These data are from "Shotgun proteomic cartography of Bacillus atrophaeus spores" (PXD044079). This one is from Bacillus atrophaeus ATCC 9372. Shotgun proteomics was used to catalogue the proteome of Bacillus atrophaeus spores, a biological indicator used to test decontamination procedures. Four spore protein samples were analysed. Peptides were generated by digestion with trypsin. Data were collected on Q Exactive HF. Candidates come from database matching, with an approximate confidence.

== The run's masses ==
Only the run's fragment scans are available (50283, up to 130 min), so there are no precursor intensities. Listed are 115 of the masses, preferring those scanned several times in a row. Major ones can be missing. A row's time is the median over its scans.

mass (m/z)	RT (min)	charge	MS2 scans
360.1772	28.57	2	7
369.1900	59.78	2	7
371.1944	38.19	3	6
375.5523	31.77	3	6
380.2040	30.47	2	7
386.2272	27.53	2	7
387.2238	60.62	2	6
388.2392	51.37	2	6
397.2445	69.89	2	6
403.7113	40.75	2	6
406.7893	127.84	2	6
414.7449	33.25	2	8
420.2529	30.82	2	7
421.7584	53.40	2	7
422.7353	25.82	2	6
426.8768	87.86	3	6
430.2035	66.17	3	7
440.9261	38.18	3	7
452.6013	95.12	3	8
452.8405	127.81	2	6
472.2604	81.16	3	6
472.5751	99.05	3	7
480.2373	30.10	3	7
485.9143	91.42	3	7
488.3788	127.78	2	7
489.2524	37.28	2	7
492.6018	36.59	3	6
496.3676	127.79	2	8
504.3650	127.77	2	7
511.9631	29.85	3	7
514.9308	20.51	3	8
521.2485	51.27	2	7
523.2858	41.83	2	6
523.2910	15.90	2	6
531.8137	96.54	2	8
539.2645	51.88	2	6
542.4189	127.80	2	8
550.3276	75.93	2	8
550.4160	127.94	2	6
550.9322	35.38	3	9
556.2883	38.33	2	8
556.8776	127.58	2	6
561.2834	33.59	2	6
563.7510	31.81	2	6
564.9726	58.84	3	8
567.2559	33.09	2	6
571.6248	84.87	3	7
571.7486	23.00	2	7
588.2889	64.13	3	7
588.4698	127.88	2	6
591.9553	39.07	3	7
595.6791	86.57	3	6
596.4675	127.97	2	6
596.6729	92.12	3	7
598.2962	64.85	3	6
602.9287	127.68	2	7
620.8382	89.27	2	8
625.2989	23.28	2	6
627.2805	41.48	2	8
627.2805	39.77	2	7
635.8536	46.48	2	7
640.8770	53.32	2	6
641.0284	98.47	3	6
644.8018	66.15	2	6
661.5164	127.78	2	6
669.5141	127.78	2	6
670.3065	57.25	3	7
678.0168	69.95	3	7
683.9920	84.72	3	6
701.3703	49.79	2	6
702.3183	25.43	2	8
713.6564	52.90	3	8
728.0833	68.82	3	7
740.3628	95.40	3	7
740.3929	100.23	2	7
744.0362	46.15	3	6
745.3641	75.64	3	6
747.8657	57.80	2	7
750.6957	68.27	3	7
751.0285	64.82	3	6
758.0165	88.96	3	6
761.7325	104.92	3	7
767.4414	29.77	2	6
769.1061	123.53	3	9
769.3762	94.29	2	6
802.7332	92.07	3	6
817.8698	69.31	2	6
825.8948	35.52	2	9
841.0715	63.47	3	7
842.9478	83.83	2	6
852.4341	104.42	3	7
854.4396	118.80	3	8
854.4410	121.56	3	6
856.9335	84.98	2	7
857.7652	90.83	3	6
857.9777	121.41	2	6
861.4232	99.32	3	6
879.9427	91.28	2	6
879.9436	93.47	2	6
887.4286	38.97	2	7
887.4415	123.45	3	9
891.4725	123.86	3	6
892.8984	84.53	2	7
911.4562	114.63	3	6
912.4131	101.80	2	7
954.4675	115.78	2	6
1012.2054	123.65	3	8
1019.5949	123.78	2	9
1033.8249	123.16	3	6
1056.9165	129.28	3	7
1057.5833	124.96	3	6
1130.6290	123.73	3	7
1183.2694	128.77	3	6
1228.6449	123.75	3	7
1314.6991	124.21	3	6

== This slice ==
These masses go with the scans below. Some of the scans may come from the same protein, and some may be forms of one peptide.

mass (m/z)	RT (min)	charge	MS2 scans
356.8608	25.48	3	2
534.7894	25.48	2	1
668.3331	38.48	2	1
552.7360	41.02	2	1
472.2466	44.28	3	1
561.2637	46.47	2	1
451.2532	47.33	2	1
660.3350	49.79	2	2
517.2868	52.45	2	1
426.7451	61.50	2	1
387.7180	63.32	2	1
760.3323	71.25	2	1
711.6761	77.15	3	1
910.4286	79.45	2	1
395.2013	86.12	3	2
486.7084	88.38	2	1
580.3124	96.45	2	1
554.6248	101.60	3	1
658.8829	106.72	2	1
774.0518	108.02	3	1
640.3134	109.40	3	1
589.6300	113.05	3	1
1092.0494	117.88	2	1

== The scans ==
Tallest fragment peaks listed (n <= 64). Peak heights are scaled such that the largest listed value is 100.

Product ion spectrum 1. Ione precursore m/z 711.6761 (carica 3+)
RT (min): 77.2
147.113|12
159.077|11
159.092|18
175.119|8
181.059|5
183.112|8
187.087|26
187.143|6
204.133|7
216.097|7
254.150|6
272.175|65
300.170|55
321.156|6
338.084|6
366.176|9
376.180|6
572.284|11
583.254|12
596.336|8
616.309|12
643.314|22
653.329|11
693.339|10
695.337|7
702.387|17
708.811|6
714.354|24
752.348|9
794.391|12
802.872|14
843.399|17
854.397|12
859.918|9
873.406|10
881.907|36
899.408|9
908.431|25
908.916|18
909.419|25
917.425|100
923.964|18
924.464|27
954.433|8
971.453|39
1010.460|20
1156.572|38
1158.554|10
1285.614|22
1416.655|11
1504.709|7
Top hit: LWAGTTSMEGKQEAASFYR (99%)
Protein: SMP-30/Gluconolactonase/LRE-like region domain-containing protein (BATR1942_14525, A0ABM5M1B8)
Ions assigned: internal-GT (159.077), W immonium (159.092), y1 (175.119), a2 (272.175), b2 (300.170), y2-NH3 (321.156), y4 (572.284), y5 (643.314), y6 (714.354), y13^2 (752.348), y14^2 (802.872), y7 (843.399), y16^2 (881.907), y17-NH3^2 (908.916), y17-NH3^2 iso1 (909.419), y17^2 (917.425), y8-NH3 (954.433), y8 (971.453), y18^2 (1010.460), y10 (1156.572), y11 (1285.614), y12 (1416.655)

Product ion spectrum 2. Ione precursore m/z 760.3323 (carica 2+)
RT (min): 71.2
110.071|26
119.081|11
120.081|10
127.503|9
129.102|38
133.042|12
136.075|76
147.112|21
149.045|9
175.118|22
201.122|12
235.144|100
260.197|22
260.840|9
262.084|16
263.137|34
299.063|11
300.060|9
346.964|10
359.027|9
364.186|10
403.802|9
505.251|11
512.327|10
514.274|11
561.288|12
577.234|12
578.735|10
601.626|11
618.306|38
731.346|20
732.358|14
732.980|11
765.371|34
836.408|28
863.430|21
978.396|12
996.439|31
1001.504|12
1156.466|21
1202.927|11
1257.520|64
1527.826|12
Top hit: YVTC(cam)C(cam)AFGGEDLK (99%)
Protein: SMP-30/Gluconolactonase/LRE-like region domain-containing protein (BATR1942_14525, A0ABM5M1B8)
Ions assigned: F immonium (120.081), y1-H2O (129.102), C(cam) immonium (133.042), Y immonium (136.075), y1 (147.112), internal-VT (201.122), a2 (235.144), y2 (260.197), internal-TC(cam) (262.084), b2 (263.137), b3 (364.186), y5 (561.288), y10^2 (578.735), y6 (618.306), y7 (765.371), y8 (836.408), y9 (996.439), y10 (1156.466), y11 (1257.520)

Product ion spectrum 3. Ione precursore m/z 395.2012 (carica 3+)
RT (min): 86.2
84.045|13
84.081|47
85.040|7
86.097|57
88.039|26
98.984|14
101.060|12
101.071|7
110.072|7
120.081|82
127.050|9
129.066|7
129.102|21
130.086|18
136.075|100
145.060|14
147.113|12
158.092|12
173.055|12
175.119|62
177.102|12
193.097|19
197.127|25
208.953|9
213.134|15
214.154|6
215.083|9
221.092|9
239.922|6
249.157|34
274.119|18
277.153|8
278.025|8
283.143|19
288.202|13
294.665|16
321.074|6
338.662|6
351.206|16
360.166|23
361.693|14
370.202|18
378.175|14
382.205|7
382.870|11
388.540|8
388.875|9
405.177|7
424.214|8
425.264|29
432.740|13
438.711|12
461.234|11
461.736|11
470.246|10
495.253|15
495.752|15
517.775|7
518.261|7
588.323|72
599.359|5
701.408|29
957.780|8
Top hit: DGFYLYHLR (99%)
Protein: SMP-30/Gluconolactonase/LRE-like region domain-containing protein (BATR1942_14525, A0ABM5M1B8)
Ions assigned: L/I immonium (86.097), a1 (88.039), H immonium (110.072), F immonium (120.081), Y immonium (136.075), a2 (145.060), y1-NH3 (158.092), b2 (173.055), y1 (175.119), y3^2 (213.134), internal-YL-CO (249.157), internal-YL (277.153), y2 (288.202), y4^2 (294.665), y5^2 (351.206), y3 (425.264), y6^2 (432.740), y4 (588.323), y5 (701.408)

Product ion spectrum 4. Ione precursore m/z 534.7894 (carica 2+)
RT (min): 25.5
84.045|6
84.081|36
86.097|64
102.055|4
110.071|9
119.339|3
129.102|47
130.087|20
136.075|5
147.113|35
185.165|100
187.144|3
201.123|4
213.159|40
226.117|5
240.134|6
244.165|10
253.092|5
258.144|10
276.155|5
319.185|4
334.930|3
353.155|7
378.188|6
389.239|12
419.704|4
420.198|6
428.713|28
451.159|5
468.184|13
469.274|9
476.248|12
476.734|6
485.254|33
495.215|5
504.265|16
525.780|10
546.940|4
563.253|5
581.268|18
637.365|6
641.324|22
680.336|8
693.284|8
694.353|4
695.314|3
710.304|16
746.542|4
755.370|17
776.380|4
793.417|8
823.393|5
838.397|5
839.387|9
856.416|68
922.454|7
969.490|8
Top hit: VLTNHDLEK (99%)
Protein: Beta-ketoacyl-[acyl-carrier-protein] synthase III (fabH, A0ABM5LV42)
Ions assigned: E-H2O immonium (84.045), K-NH3 immonium (84.081), L/I immonium (86.097), E immonium (102.055), H immonium (110.071), y1-H2O (129.102), y1-NH3 (130.087), y1 (147.113), a2 (185.165), b2 (213.159), internal-HD (253.092), y2-H2O (258.144), y2 (276.155), internal-TNH (353.155), y6^2 (378.188), y3 (389.239), y7-H2O^2 (419.704), y7-NH3^2 (420.198), y7^2 (428.713), internal-TNHD (468.184), y8-H2O^2 (476.248), y8-NH3^2 (476.734), y8^2 (485.254), y4 (504.265), parent-H2O^2 (525.780), y5 (641.324), b6 (680.336), y6 (755.370), b7 (793.417), y7-H2O (838.397), y7-NH3 (839.387), y7 (856.416), b8 (922.454), y8 (969.490)

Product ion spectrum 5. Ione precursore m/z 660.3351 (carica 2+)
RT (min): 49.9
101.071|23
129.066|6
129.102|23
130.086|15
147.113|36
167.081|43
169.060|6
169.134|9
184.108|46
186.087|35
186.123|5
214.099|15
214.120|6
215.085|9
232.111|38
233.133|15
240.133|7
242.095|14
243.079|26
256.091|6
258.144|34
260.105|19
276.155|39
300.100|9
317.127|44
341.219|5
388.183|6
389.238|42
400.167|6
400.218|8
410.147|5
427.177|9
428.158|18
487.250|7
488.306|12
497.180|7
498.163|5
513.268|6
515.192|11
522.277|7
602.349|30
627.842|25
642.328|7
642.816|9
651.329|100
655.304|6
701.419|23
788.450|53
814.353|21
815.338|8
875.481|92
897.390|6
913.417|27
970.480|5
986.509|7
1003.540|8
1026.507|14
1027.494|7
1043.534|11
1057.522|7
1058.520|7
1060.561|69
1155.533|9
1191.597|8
Top hit: QMGQSSVNVIEK (99%)
Protein: Beta-ketoacyl-[acyl-carrier-protein] synthase III (fabH, A0ABM5LV42)
Ions assigned: a1 (101.071), y1-H2O (129.102), y1-NH3 (130.086), y1 (147.113), internal-GQ (186.087), internal-VN-CO (186.123), internal-VN (214.120), a2 (232.111), b2-H2O (242.095), b2-NH3 (243.079), y2-H2O (258.144), b2 (260.105), y2 (276.155), b3-NH3 (300.100), b3 (317.127), internal-SSVN (388.183), y3 (389.238), internal-SVNV (400.218), b4-H2O (427.177), b4-NH3 (428.158), y4 (488.306), b5-NH3 (515.192), y5 (602.349), parent-H2O^2 (651.329), y6 (701.419), y7 (788.450), b8-H2O (814.353), b8-NH3 (815.338), y8 (875.481), b9-H2O (913.417), y9-NH3 (986.509), y9 (1003.540), b10-H2O (1026.507), b10-NH3 (1027.494), y10-NH3 (1043.534), y10 (1060.561), b11-H2O (1155.533), y11 (1191.597)

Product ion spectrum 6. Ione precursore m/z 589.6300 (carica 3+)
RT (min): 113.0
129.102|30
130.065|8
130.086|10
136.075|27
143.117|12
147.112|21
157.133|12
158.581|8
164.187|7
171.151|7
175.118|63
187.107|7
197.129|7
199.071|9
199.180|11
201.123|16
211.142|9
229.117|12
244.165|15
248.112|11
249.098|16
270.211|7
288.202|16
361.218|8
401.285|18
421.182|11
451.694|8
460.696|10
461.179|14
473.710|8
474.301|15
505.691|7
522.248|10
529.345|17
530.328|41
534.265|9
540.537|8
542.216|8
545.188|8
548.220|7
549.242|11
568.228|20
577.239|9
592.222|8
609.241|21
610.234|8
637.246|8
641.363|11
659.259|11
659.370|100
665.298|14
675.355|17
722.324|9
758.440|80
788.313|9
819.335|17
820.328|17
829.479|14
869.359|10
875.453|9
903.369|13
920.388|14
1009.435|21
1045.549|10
Top hit: QHPDMIDTAVEELLR (99%)
Protein: Cytochrome P450 of bacillaene metabolism (BATR1942_06420, A0ABN3ZBQ5)
Ions assigned: y1 (175.118), internal-ID-CO (201.123), internal-ID (229.117), b2-H2O (248.112), b2-NH3 (249.098), y2 (288.202), y3 (401.285), b8-H2O^2 (460.696), b4-NH3 (461.179), y4 (530.328), b5-NH3 (592.222), b5 (609.241), y5-H2O (641.363), y5 (659.370), b6 (722.324), y6 (758.440), b7-H2O (819.335), b7-NH3 (820.328), y7 (829.479), b8-H2O (920.388), b9 (1009.435), y9 (1045.549)

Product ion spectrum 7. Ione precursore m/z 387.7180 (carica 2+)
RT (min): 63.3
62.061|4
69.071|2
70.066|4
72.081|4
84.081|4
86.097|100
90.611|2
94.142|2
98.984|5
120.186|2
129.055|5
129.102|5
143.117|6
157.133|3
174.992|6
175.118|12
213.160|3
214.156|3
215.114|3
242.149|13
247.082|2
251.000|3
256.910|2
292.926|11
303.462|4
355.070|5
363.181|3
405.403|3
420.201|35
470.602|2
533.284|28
Top hit: AGILGMGR (99%)
Protein: Beta-ketoacyl-[acyl-carrier-protein] synthase III (fabH, A0ABM5LV42)
Ions assigned: L/I immonium (86.097), y1 (175.118), a3 (214.156), y2-NH3 (215.114), b3 (242.149), y3 (363.181), y4 (420.201), y5 (533.284)

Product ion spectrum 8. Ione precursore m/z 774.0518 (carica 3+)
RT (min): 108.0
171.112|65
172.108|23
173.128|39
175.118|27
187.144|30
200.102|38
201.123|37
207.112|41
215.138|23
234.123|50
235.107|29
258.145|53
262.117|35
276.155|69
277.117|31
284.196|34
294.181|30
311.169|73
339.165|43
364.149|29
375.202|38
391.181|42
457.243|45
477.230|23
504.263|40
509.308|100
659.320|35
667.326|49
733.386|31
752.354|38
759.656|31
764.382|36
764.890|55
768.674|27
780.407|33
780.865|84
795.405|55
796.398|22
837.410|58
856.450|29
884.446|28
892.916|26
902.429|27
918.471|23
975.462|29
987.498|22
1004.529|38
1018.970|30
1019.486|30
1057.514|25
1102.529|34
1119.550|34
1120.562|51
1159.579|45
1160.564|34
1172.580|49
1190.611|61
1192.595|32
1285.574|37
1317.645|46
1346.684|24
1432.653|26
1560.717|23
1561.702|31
Top hit: GILSFELGADGTGGQHLYLDEK (99%)
Protein: Beta-ketoacyl-[acyl-carrier-protein] synthase III (fabH, A0ABM5LV42)
Ions assigned: b2 (171.112), y2-H2O (258.145), y2 (276.155), b3 (284.196), internal-SFE (364.149), y3 (391.181), internal-LSFE (477.230), y4 (504.263), y12^2 (659.320), y5 (667.326), y14^2 (752.354), y6 (780.407), y15^2 (780.865), y16^2 (837.410), y17-H2O^2 (892.916), y18^2 (975.462), y19^2 (1018.970), y10 (1159.579), y12 (1317.645), y13 (1432.653), y15 (1560.717)

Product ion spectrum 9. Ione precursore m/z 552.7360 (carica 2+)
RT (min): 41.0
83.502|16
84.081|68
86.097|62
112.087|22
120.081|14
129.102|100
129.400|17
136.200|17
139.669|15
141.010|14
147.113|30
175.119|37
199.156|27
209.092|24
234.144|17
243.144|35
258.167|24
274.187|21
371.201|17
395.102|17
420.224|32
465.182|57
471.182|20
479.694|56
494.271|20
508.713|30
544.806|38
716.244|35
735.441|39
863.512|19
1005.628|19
Top hit: unknown

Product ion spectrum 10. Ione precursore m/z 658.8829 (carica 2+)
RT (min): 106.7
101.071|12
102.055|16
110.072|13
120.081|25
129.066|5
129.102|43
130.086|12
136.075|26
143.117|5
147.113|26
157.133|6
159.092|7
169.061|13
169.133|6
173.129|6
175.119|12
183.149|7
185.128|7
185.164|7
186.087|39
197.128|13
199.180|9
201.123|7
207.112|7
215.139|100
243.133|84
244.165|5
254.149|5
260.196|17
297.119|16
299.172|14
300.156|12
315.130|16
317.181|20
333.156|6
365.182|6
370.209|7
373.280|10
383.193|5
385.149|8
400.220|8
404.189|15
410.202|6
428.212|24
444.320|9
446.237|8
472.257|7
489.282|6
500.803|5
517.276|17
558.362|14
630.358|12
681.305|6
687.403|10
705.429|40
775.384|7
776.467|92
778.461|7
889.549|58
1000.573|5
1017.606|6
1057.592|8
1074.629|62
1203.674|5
Top hit: LEGQIAFNALLK (99%)
Protein: Cytochrome P450 of bacillaene metabolism (BATR1942_06420, A0ABN3ZBQ5)
Ions assigned: Q immonium (101.071), E immonium (102.055), F immonium (120.081), y1-H2O (129.102), y1-NH3 (130.086), y1 (147.113), internal-IA-CO (157.133), internal-IA (185.128), internal-GQ (186.087), a2 (215.139), b2 (243.133), y2 (260.196), internal-EGQ-H2O (297.119), internal-GQI (299.172), b3 (300.156), internal-EGQ (315.130), internal-AFN (333.156), internal-GQIA (370.209), y3 (373.280), a4 (400.220), internal-AFNA (404.189), b4-H2O (410.202), b4 (428.212), y4 (444.320), internal-IAFN (446.237), y5 (558.362), y6 (705.429), y7 (776.467), y8 (889.549), y9-NH3 (1000.573), y9 (1017.606), y10-NH3 (1057.592), y10 (1074.629), y11 (1203.674)

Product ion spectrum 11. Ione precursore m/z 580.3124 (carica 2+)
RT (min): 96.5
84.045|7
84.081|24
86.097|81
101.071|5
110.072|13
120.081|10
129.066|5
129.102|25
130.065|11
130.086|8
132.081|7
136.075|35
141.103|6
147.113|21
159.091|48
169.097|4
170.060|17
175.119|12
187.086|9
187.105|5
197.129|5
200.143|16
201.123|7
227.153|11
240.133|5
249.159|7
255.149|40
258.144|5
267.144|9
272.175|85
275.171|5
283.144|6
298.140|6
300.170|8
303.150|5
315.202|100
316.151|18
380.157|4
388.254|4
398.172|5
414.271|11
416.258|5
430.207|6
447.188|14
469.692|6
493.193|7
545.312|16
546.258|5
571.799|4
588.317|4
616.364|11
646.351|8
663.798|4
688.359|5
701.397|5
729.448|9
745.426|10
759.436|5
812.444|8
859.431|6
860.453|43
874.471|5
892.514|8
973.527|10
Top hit: WIDSIMVPAK (99%)
Protein: SMP-30/Gluconolactonase/LRE-like region domain-containing protein (BATR1942_14525, A0ABM5M1B8)
Ions assigned: K-NH3 immonium (84.081), L/I immonium (86.097), y1-H2O (129.102), y1-NH3 (130.086), internal-PA-CO (141.103), y1 (147.113), W immonium (159.091), internal-PA (169.097), internal-VP (197.129), y2-NH3 (201.123), a2 (272.175), internal-IDS-H2O (298.140), b2 (300.170), y3 (315.202), internal-IDS (316.151), y4 (414.271), internal-DSIM (447.188), y5 (545.312), parent-NH3^2 (571.799), y7 (745.426), y8 (860.453)

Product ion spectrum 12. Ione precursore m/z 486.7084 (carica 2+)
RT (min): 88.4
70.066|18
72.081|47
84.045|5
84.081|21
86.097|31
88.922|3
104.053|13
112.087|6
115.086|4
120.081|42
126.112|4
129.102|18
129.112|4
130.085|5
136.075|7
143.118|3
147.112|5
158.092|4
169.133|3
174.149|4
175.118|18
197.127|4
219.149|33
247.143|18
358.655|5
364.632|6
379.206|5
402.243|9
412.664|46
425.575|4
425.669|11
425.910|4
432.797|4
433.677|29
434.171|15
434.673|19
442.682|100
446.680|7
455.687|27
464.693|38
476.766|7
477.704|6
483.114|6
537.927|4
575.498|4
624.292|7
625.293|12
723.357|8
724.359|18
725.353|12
Top hit: unidentified

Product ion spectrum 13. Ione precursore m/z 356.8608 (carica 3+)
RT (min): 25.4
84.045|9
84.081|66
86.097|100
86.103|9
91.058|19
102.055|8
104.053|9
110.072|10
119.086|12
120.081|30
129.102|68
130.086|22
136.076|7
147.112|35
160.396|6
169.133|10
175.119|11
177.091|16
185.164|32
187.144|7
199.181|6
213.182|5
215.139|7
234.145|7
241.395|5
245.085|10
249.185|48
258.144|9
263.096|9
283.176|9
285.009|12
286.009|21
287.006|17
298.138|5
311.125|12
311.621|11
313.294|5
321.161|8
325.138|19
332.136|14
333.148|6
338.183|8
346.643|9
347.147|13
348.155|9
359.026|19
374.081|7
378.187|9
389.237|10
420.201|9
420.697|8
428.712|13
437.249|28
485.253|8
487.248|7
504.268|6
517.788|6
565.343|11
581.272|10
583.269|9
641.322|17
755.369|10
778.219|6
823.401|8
Same neutral mass as scan 4, in a different charge state and at about the same time. Recurring here: that scan's y1, y3, y4, y5, y6, y6^2, y7^2 and y8^2.
Top hit: VLTNHDLEK (99%)
Protein: Beta-ketoacyl-[acyl-carrier-protein] synthase III (fabH, A0ABM5LV42)
Ions assigned: E-H2O immonium (84.045), K-NH3 immonium (84.081), L/I immonium (86.097), E immonium (102.055), H immonium (110.072), y1-H2O (129.102), y1-NH3 (130.086), y1 (147.112), a2 (185.164), y2-H2O (258.144), y5^2 (321.161), y6^2 (378.187), y3 (389.237), y7-NH3^2 (420.201), y7^2 (428.712), y8^2 (485.253), y4-NH3 (487.248), y4 (504.268), y5 (641.322), y6 (755.369)

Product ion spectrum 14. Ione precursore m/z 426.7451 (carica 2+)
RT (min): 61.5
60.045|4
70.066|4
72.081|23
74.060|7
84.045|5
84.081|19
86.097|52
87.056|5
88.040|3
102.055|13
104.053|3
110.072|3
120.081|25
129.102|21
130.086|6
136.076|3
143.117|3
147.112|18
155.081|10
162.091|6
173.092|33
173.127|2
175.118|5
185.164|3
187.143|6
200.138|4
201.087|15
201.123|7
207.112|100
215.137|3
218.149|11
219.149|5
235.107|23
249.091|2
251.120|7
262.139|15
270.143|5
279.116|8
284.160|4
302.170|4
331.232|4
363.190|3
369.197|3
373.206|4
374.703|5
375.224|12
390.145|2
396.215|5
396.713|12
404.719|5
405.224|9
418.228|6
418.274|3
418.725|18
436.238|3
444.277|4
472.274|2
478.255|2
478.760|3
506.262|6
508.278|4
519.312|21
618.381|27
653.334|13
Top hit: SFVTSLAK (99%)
Protein: SMP-30/Gluconolactonase/LRE-like region domain-containing protein (BATR1942_14525, A0ABM5M1B8)
Ions assigned: a1 (60.045), V immonium (72.081), T immonium (74.060), K-NH3 immonium (84.081), L/I immonium (86.097), F immonium (120.081), y1-H2O (129.102), y1-NH3 (130.086), y1 (147.112), y2-H2O (200.138), y2-NH3 (201.123), a2 (207.112), y2 (218.149), b2 (235.107), internal-TSL-H2O (284.160), internal-TSL (302.170), y3 (331.232), internal-TSLA (373.206), parent-NH3^2 (418.228), y5 (519.312), y6 (618.381)

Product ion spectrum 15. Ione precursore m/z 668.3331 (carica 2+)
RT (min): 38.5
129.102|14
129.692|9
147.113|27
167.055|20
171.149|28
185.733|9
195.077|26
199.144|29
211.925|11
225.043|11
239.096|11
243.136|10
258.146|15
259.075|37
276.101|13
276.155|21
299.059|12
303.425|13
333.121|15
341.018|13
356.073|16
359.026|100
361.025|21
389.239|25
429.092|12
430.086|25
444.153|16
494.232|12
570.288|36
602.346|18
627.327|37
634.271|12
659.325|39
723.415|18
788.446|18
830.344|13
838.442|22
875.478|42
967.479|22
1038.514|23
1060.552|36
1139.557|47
Against scan 5, this peptide measures about 16.00 Da heavier. The peaks in common include that scan's y1, y2, y3, y5, y7, y8 and y10. Shifted by that mass: that scan's b2 to 276.101, b3 to 333.121.
Top hit: QM(ox)GQSSVNVIEK (99%)
Protein: Beta-ketoacyl-[acyl-carrier-protein] synthase III (fabH, A0ABM5LV42)
Ions assigned: y1-H2O (129.102), y1 (147.113), y2-H2O (258.146), b2-NH3 (259.075), b2 (276.101), y2 (276.155), b3 (333.121), y3 (389.239), b4-NH3 (444.153), y5 (602.346), parent-H2O^2 (659.325), y7 (788.446), b8-H2O (830.344), y8 (875.478), y10 (1060.552)

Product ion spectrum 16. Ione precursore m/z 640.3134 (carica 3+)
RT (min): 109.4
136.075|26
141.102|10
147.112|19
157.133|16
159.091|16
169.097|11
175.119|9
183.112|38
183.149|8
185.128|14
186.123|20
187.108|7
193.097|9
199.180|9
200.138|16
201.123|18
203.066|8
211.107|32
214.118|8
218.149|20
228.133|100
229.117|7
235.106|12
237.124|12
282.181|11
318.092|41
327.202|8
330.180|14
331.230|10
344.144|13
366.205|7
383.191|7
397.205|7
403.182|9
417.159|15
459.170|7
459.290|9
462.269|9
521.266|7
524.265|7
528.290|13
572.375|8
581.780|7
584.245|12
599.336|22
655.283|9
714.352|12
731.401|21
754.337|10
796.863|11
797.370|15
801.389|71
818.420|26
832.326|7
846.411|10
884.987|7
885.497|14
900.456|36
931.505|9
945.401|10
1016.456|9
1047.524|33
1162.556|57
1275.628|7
Top hit: LNVSDDIDFVSDHMLAK (99%)
Protein: Cytochrome P450 of bacillaene metabolism (BATR1942_06420, A0ABN3ZBQ5)
Ions assigned: y1 (147.112), internal-LA-CO (157.133), internal-VS-H2O (169.097), internal-LA (185.128), internal-NV-CO (186.123), internal-VS (187.108), a2 (200.138), y2-NH3 (201.123), internal-SD (203.066), b2-NH3 (211.107), internal-NV (214.118), y2 (218.149), b2 (228.133), internal-DI (229.117), internal-SDD (318.092), b3 (327.202), y3 (331.230), internal-DDI (344.144), b4-NH3 (397.205), internal-VSDD (417.159), internal-DDID (459.170), y4 (462.269), y9^2 (524.265), y10^2 (581.780), y5 (599.336), y6 (714.352), y14^2 (796.863), y14^2 iso1 (797.370), y7 (801.389), y15^2 (846.411), y8 (900.456), y9 (1047.524), y10 (1162.556), y11 (1275.628)

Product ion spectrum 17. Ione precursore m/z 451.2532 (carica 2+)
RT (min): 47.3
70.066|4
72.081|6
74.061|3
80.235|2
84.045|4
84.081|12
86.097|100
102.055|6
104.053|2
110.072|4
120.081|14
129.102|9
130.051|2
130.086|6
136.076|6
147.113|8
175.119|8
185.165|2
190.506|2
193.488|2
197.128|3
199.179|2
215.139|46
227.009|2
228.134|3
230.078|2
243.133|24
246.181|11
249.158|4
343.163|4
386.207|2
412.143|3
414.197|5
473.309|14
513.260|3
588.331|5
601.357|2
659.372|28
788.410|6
Top hit: LEADGGLVK (99%)
Protein: SMP-30/Gluconolactonase/LRE-like region domain-containing protein (BATR1942_14525, A0ABM5M1B8)
Ions assigned: V immonium (72.081), E-H2O immonium (84.045), K-NH3 immonium (84.081), L/I immonium (86.097), E immonium (102.055), y1-H2O (129.102), y1-NH3 (130.086), y1 (147.113), a2 (215.139), internal-GGL (228.134), internal-DGG (230.078), b2 (243.133), y2 (246.181), internal-DGGL (343.163), y5 (473.309), y6 (588.331), y7 (659.372), y8 (788.410)

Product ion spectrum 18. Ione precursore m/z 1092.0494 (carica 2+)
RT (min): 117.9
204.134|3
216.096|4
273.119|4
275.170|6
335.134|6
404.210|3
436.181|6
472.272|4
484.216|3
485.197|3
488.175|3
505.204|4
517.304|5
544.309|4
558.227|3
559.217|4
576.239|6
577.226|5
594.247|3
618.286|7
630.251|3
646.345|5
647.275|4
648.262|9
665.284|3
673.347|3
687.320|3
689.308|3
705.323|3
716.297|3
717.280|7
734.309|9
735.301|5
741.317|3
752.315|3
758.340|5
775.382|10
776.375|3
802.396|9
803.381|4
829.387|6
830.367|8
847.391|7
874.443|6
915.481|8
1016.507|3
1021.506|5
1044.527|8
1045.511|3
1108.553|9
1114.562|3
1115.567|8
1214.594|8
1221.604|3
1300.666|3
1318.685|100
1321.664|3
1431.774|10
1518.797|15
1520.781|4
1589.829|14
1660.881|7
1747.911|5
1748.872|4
Top hit: YGNTSAASIPISFVEELEAGK (99%)
Protein: Beta-ketoacyl-[acyl-carrier-protein] synthase III (fabH, A0ABM5LV42)
Ions assigned: y2 (204.134), internal-NT (216.096), internal-GNT (273.119), y3 (275.170), b3 (335.134), y4 (404.210), b4 (436.181), b5-H2O (505.204), y5 (517.304), internal-PISFV (544.309), b6-H2O (576.239), b6-NH3 (577.226), b6 (594.247), y6 (646.345), b7-H2O (647.275), b7-NH3 (648.262), b7 (665.284), b8-H2O (734.309), b8-NH3 (735.301), b8 (752.315), y7 (775.382), b9-H2O (847.391), y8 (874.443), y9 (1021.506), y10 (1108.553), y12-H2O (1300.666), y12 (1318.685), y13 (1431.774), y14 (1518.797), y15 (1589.829), y16 (1660.881), y17 (1747.911)

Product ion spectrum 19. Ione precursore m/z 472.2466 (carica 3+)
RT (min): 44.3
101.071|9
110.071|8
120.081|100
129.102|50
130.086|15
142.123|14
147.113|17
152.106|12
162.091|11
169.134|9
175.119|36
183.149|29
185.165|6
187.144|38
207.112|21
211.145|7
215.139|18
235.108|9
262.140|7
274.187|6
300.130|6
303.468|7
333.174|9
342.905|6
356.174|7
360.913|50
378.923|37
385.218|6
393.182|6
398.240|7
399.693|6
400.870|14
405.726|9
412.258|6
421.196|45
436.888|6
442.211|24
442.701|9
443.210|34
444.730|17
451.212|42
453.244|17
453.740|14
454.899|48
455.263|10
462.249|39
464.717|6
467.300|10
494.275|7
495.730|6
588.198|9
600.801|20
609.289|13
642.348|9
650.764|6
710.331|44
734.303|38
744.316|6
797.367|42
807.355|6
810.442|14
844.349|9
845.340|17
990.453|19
Top hit: LTPIKQPEDMDK (99%)
Protein: SMP-30/Gluconolactonase/LRE-like region domain-containing protein (BATR1942_14525, A0ABM5M1B8)
Ions assigned: Q immonium (101.071), y1-H2O (129.102), y1-NH3 (130.086), y1 (147.113), a2 (187.144), b2 (215.139), y2 (262.140), y3 (393.182), y10^3 (400.870), y8^2 (495.730), y10^2 (600.801), y6 (734.303), y7-H2O (844.349), y7-NH3 (845.340), y8 (990.453)

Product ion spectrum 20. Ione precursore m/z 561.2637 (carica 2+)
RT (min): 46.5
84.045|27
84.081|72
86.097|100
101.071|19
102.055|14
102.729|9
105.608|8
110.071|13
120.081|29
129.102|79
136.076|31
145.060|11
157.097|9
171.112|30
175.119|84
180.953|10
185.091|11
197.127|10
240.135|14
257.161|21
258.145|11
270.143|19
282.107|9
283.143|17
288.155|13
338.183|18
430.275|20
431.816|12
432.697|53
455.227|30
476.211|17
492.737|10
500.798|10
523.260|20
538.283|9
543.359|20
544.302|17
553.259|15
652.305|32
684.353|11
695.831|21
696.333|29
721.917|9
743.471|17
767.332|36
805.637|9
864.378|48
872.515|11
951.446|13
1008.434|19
Top hit: LGSPDESNFR (99%)
Protein: PD40 domain-containing protein (BATR1942_00640, A0ABM5LTD2)
Ions assigned: E-H2O immonium (84.045), L/I immonium (86.097), E immonium (102.055), F immonium (120.081), internal-GS (145.060), internal-SP-CO (157.097), b2 (171.112), y1 (175.119), internal-SP (185.091), b3-H2O (240.135), b3 (258.145), y7^2 (432.697), y8^2 (476.211), y4 (523.260), y5 (652.305), y6 (767.332), y7 (864.378), y9 (1008.434)
Further peaks fit a co-eluting peptide: KLGEQQKESIILAAR [z=3] - y4 (430.275), y5 (543.359), y7 (743.471), y8 (872.515)

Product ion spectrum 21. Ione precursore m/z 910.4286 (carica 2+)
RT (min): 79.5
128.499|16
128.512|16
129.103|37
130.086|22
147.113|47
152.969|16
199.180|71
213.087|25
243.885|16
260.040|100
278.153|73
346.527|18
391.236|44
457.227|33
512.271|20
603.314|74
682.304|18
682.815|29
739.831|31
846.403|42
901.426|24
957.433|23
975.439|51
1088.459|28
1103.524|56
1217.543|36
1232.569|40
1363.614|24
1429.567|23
Top hit: LLDDMEKENEPDIMK (99%)
Protein: Cytochrome P450 of bacillaene metabolism (BATR1942_06420, A0ABN3ZBQ5)
Ions assigned: y1-H2O (129.103), y1-NH3 (130.086), y1 (147.113), a2 (199.180), internal-PD (213.087), y2 (278.153), y3 (391.236), b4 (457.227), y5 (603.314), y11^2 (682.304), y12^2 (739.831), y7 (846.403), parent-H2O^2 (901.426), b8-NH3 (957.433), y8 (975.439), y9 (1103.524), b10 (1217.543), y10 (1232.569), y11 (1363.614)

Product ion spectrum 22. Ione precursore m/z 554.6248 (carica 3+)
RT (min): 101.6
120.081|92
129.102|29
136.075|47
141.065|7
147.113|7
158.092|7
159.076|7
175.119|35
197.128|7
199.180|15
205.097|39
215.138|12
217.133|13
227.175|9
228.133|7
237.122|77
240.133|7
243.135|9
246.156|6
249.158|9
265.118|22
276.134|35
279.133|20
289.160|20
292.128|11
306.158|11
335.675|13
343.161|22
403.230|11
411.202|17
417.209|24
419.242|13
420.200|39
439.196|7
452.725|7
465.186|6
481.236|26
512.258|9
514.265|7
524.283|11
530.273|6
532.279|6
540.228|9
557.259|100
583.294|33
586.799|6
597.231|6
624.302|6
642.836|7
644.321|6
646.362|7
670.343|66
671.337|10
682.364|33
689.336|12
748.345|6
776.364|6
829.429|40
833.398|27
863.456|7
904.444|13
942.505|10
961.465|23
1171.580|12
Top hit: TYILNDLFVAEHAR (99%)
Protein: N-acetyltransferase (BATR1942_02765, A0ABN3Z7V9)
Ions assigned: F immonium (120.081), Y immonium (136.075), y1-NH3 (158.092), y1 (175.119), a2 (237.122), y2 (246.156), b2 (265.118), internal-LND (343.161), y4 (512.258), y5 (583.294), y11^2 (642.836), y6 (682.364), y7 (829.429), y8 (942.505), y10 (1171.580)

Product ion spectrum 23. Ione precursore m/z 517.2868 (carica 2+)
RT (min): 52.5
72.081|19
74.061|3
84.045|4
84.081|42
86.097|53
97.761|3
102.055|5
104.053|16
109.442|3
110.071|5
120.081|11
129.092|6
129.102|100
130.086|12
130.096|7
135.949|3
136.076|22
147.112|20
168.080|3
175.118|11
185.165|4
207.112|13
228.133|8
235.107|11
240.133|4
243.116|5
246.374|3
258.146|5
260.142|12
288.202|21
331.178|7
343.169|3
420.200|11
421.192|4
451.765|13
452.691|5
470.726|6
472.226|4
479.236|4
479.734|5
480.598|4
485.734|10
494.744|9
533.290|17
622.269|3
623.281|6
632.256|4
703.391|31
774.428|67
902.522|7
Against scan 7, this peptide measures about 259.14 Da heavier. Recurring here: scan 7's y1, y4 and y5.
Top hit: MKAGILGMGR (99%)
Protein: Beta-ketoacyl-[acyl-carrier-protein] synthase III (fabH, A0ABM5LV42)
Ions assigned: K-NH3 immonium (84.081), L/I immonium (86.097), M immonium (104.053), y1 (175.118), b2-NH3 (243.116), b2 (260.142), b3 (331.178), y4 (420.200), y9^2 (451.765), y5 (533.290), y7 (703.391), y8 (774.428), y9 (902.522)

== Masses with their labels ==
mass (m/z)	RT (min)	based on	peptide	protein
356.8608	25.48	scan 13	VLTNHDLEK	fabH
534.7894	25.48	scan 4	VLTNHDLEK	fabH
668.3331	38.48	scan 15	QM(ox)GQSSVNVIEK	fabH
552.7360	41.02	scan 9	not assigned	-
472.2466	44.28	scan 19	LTPIKQPEDMDK	SMP-30/Gluconolactonase/LRE-like region domain-containing protein (A0ABM5M1B8)
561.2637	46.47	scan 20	LGSPDESNFR	PD40 domain-containing protein (A0ABM5LTD2)
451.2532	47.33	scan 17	LEADGGLVK	SMP-30/Gluconolactonase/LRE-like region domain-containing protein (A0ABM5M1B8)
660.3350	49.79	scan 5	QMGQSSVNVIEK	fabH
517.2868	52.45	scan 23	MKAGILGMGR	fabH
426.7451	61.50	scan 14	SFVTSLAK	SMP-30/Gluconolactonase/LRE-like region domain-containing protein (A0ABM5M1B8)
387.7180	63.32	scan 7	AGILGMGR	fabH
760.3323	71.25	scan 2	YVTC(cam)C(cam)AFGGEDLK	SMP-30/Gluconolactonase/LRE-like region domain-containing protein (A0ABM5M1B8)
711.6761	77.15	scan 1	LWAGTTSMEGKQEAASFYR	SMP-30/Gluconolactonase/LRE-like region domain-containing protein (A0ABM5M1B8)
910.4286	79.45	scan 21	LLDDMEKENEPDIMK	Cytochrome P450 of bacillaene metabolism (A0ABN3ZBQ5)
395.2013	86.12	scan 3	DGFYLYHLR	SMP-30/Gluconolactonase/LRE-like region domain-containing protein (A0ABM5M1B8)
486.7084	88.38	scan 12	not assigned	-
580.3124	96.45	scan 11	WIDSIMVPAK	SMP-30/Gluconolactonase/LRE-like region domain-containing protein (A0ABM5M1B8)
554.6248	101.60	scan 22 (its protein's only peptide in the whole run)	TYILNDLFVAEHAR	N-acetyltransferase (A0ABN3Z7V9) (rests on one peptide)
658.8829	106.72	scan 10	LEGQIAFNALLK	Cytochrome P450 of bacillaene metabolism (A0ABN3ZBQ5)
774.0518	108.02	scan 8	GILSFELGADGTGGQHLYLDEK	fabH
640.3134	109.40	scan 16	LNVSDDIDFVSDHMLAK	Cytochrome P450 of bacillaene metabolism (A0ABN3ZBQ5)
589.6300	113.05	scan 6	QHPDMIDTAVEELLR	Cytochrome P450 of bacillaene metabolism (A0ABN3ZBQ5)
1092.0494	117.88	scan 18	YGNTSAASIPISFVEELEAGK	fabH

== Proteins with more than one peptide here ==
- Scans 1, 2, 3, 11, 14, 17 and 19: 7 peptides of SMP-30/Gluconolactonase/LRE-like region domain-containing protein (BATR1942_14525, A0ABM5M1B8). These scans cover residues 53-60, 72-80, 84-95, 110-137 and 226-248 of its 292 residues.
- Scans 4, 5, 7, 8, 13, 15, 18 and 23: 6 peptides of Beta-ketoacyl-[acyl-carrier-protein] synthase III (fabH, A0ABM5LV42). These scans cover residues 1-10, 16-24, 174-195, 212-223 and 265-285 of its 312 residues.
- Scans 6, 10, 16 and 21: 4 peptides of Cytochrome P450 of bacillaene metabolism (BATR1942_06420, A0ABN3ZBQ5). These scans cover residues 78-94, 129-143, 269-283 and 360-371 of its 413 residues.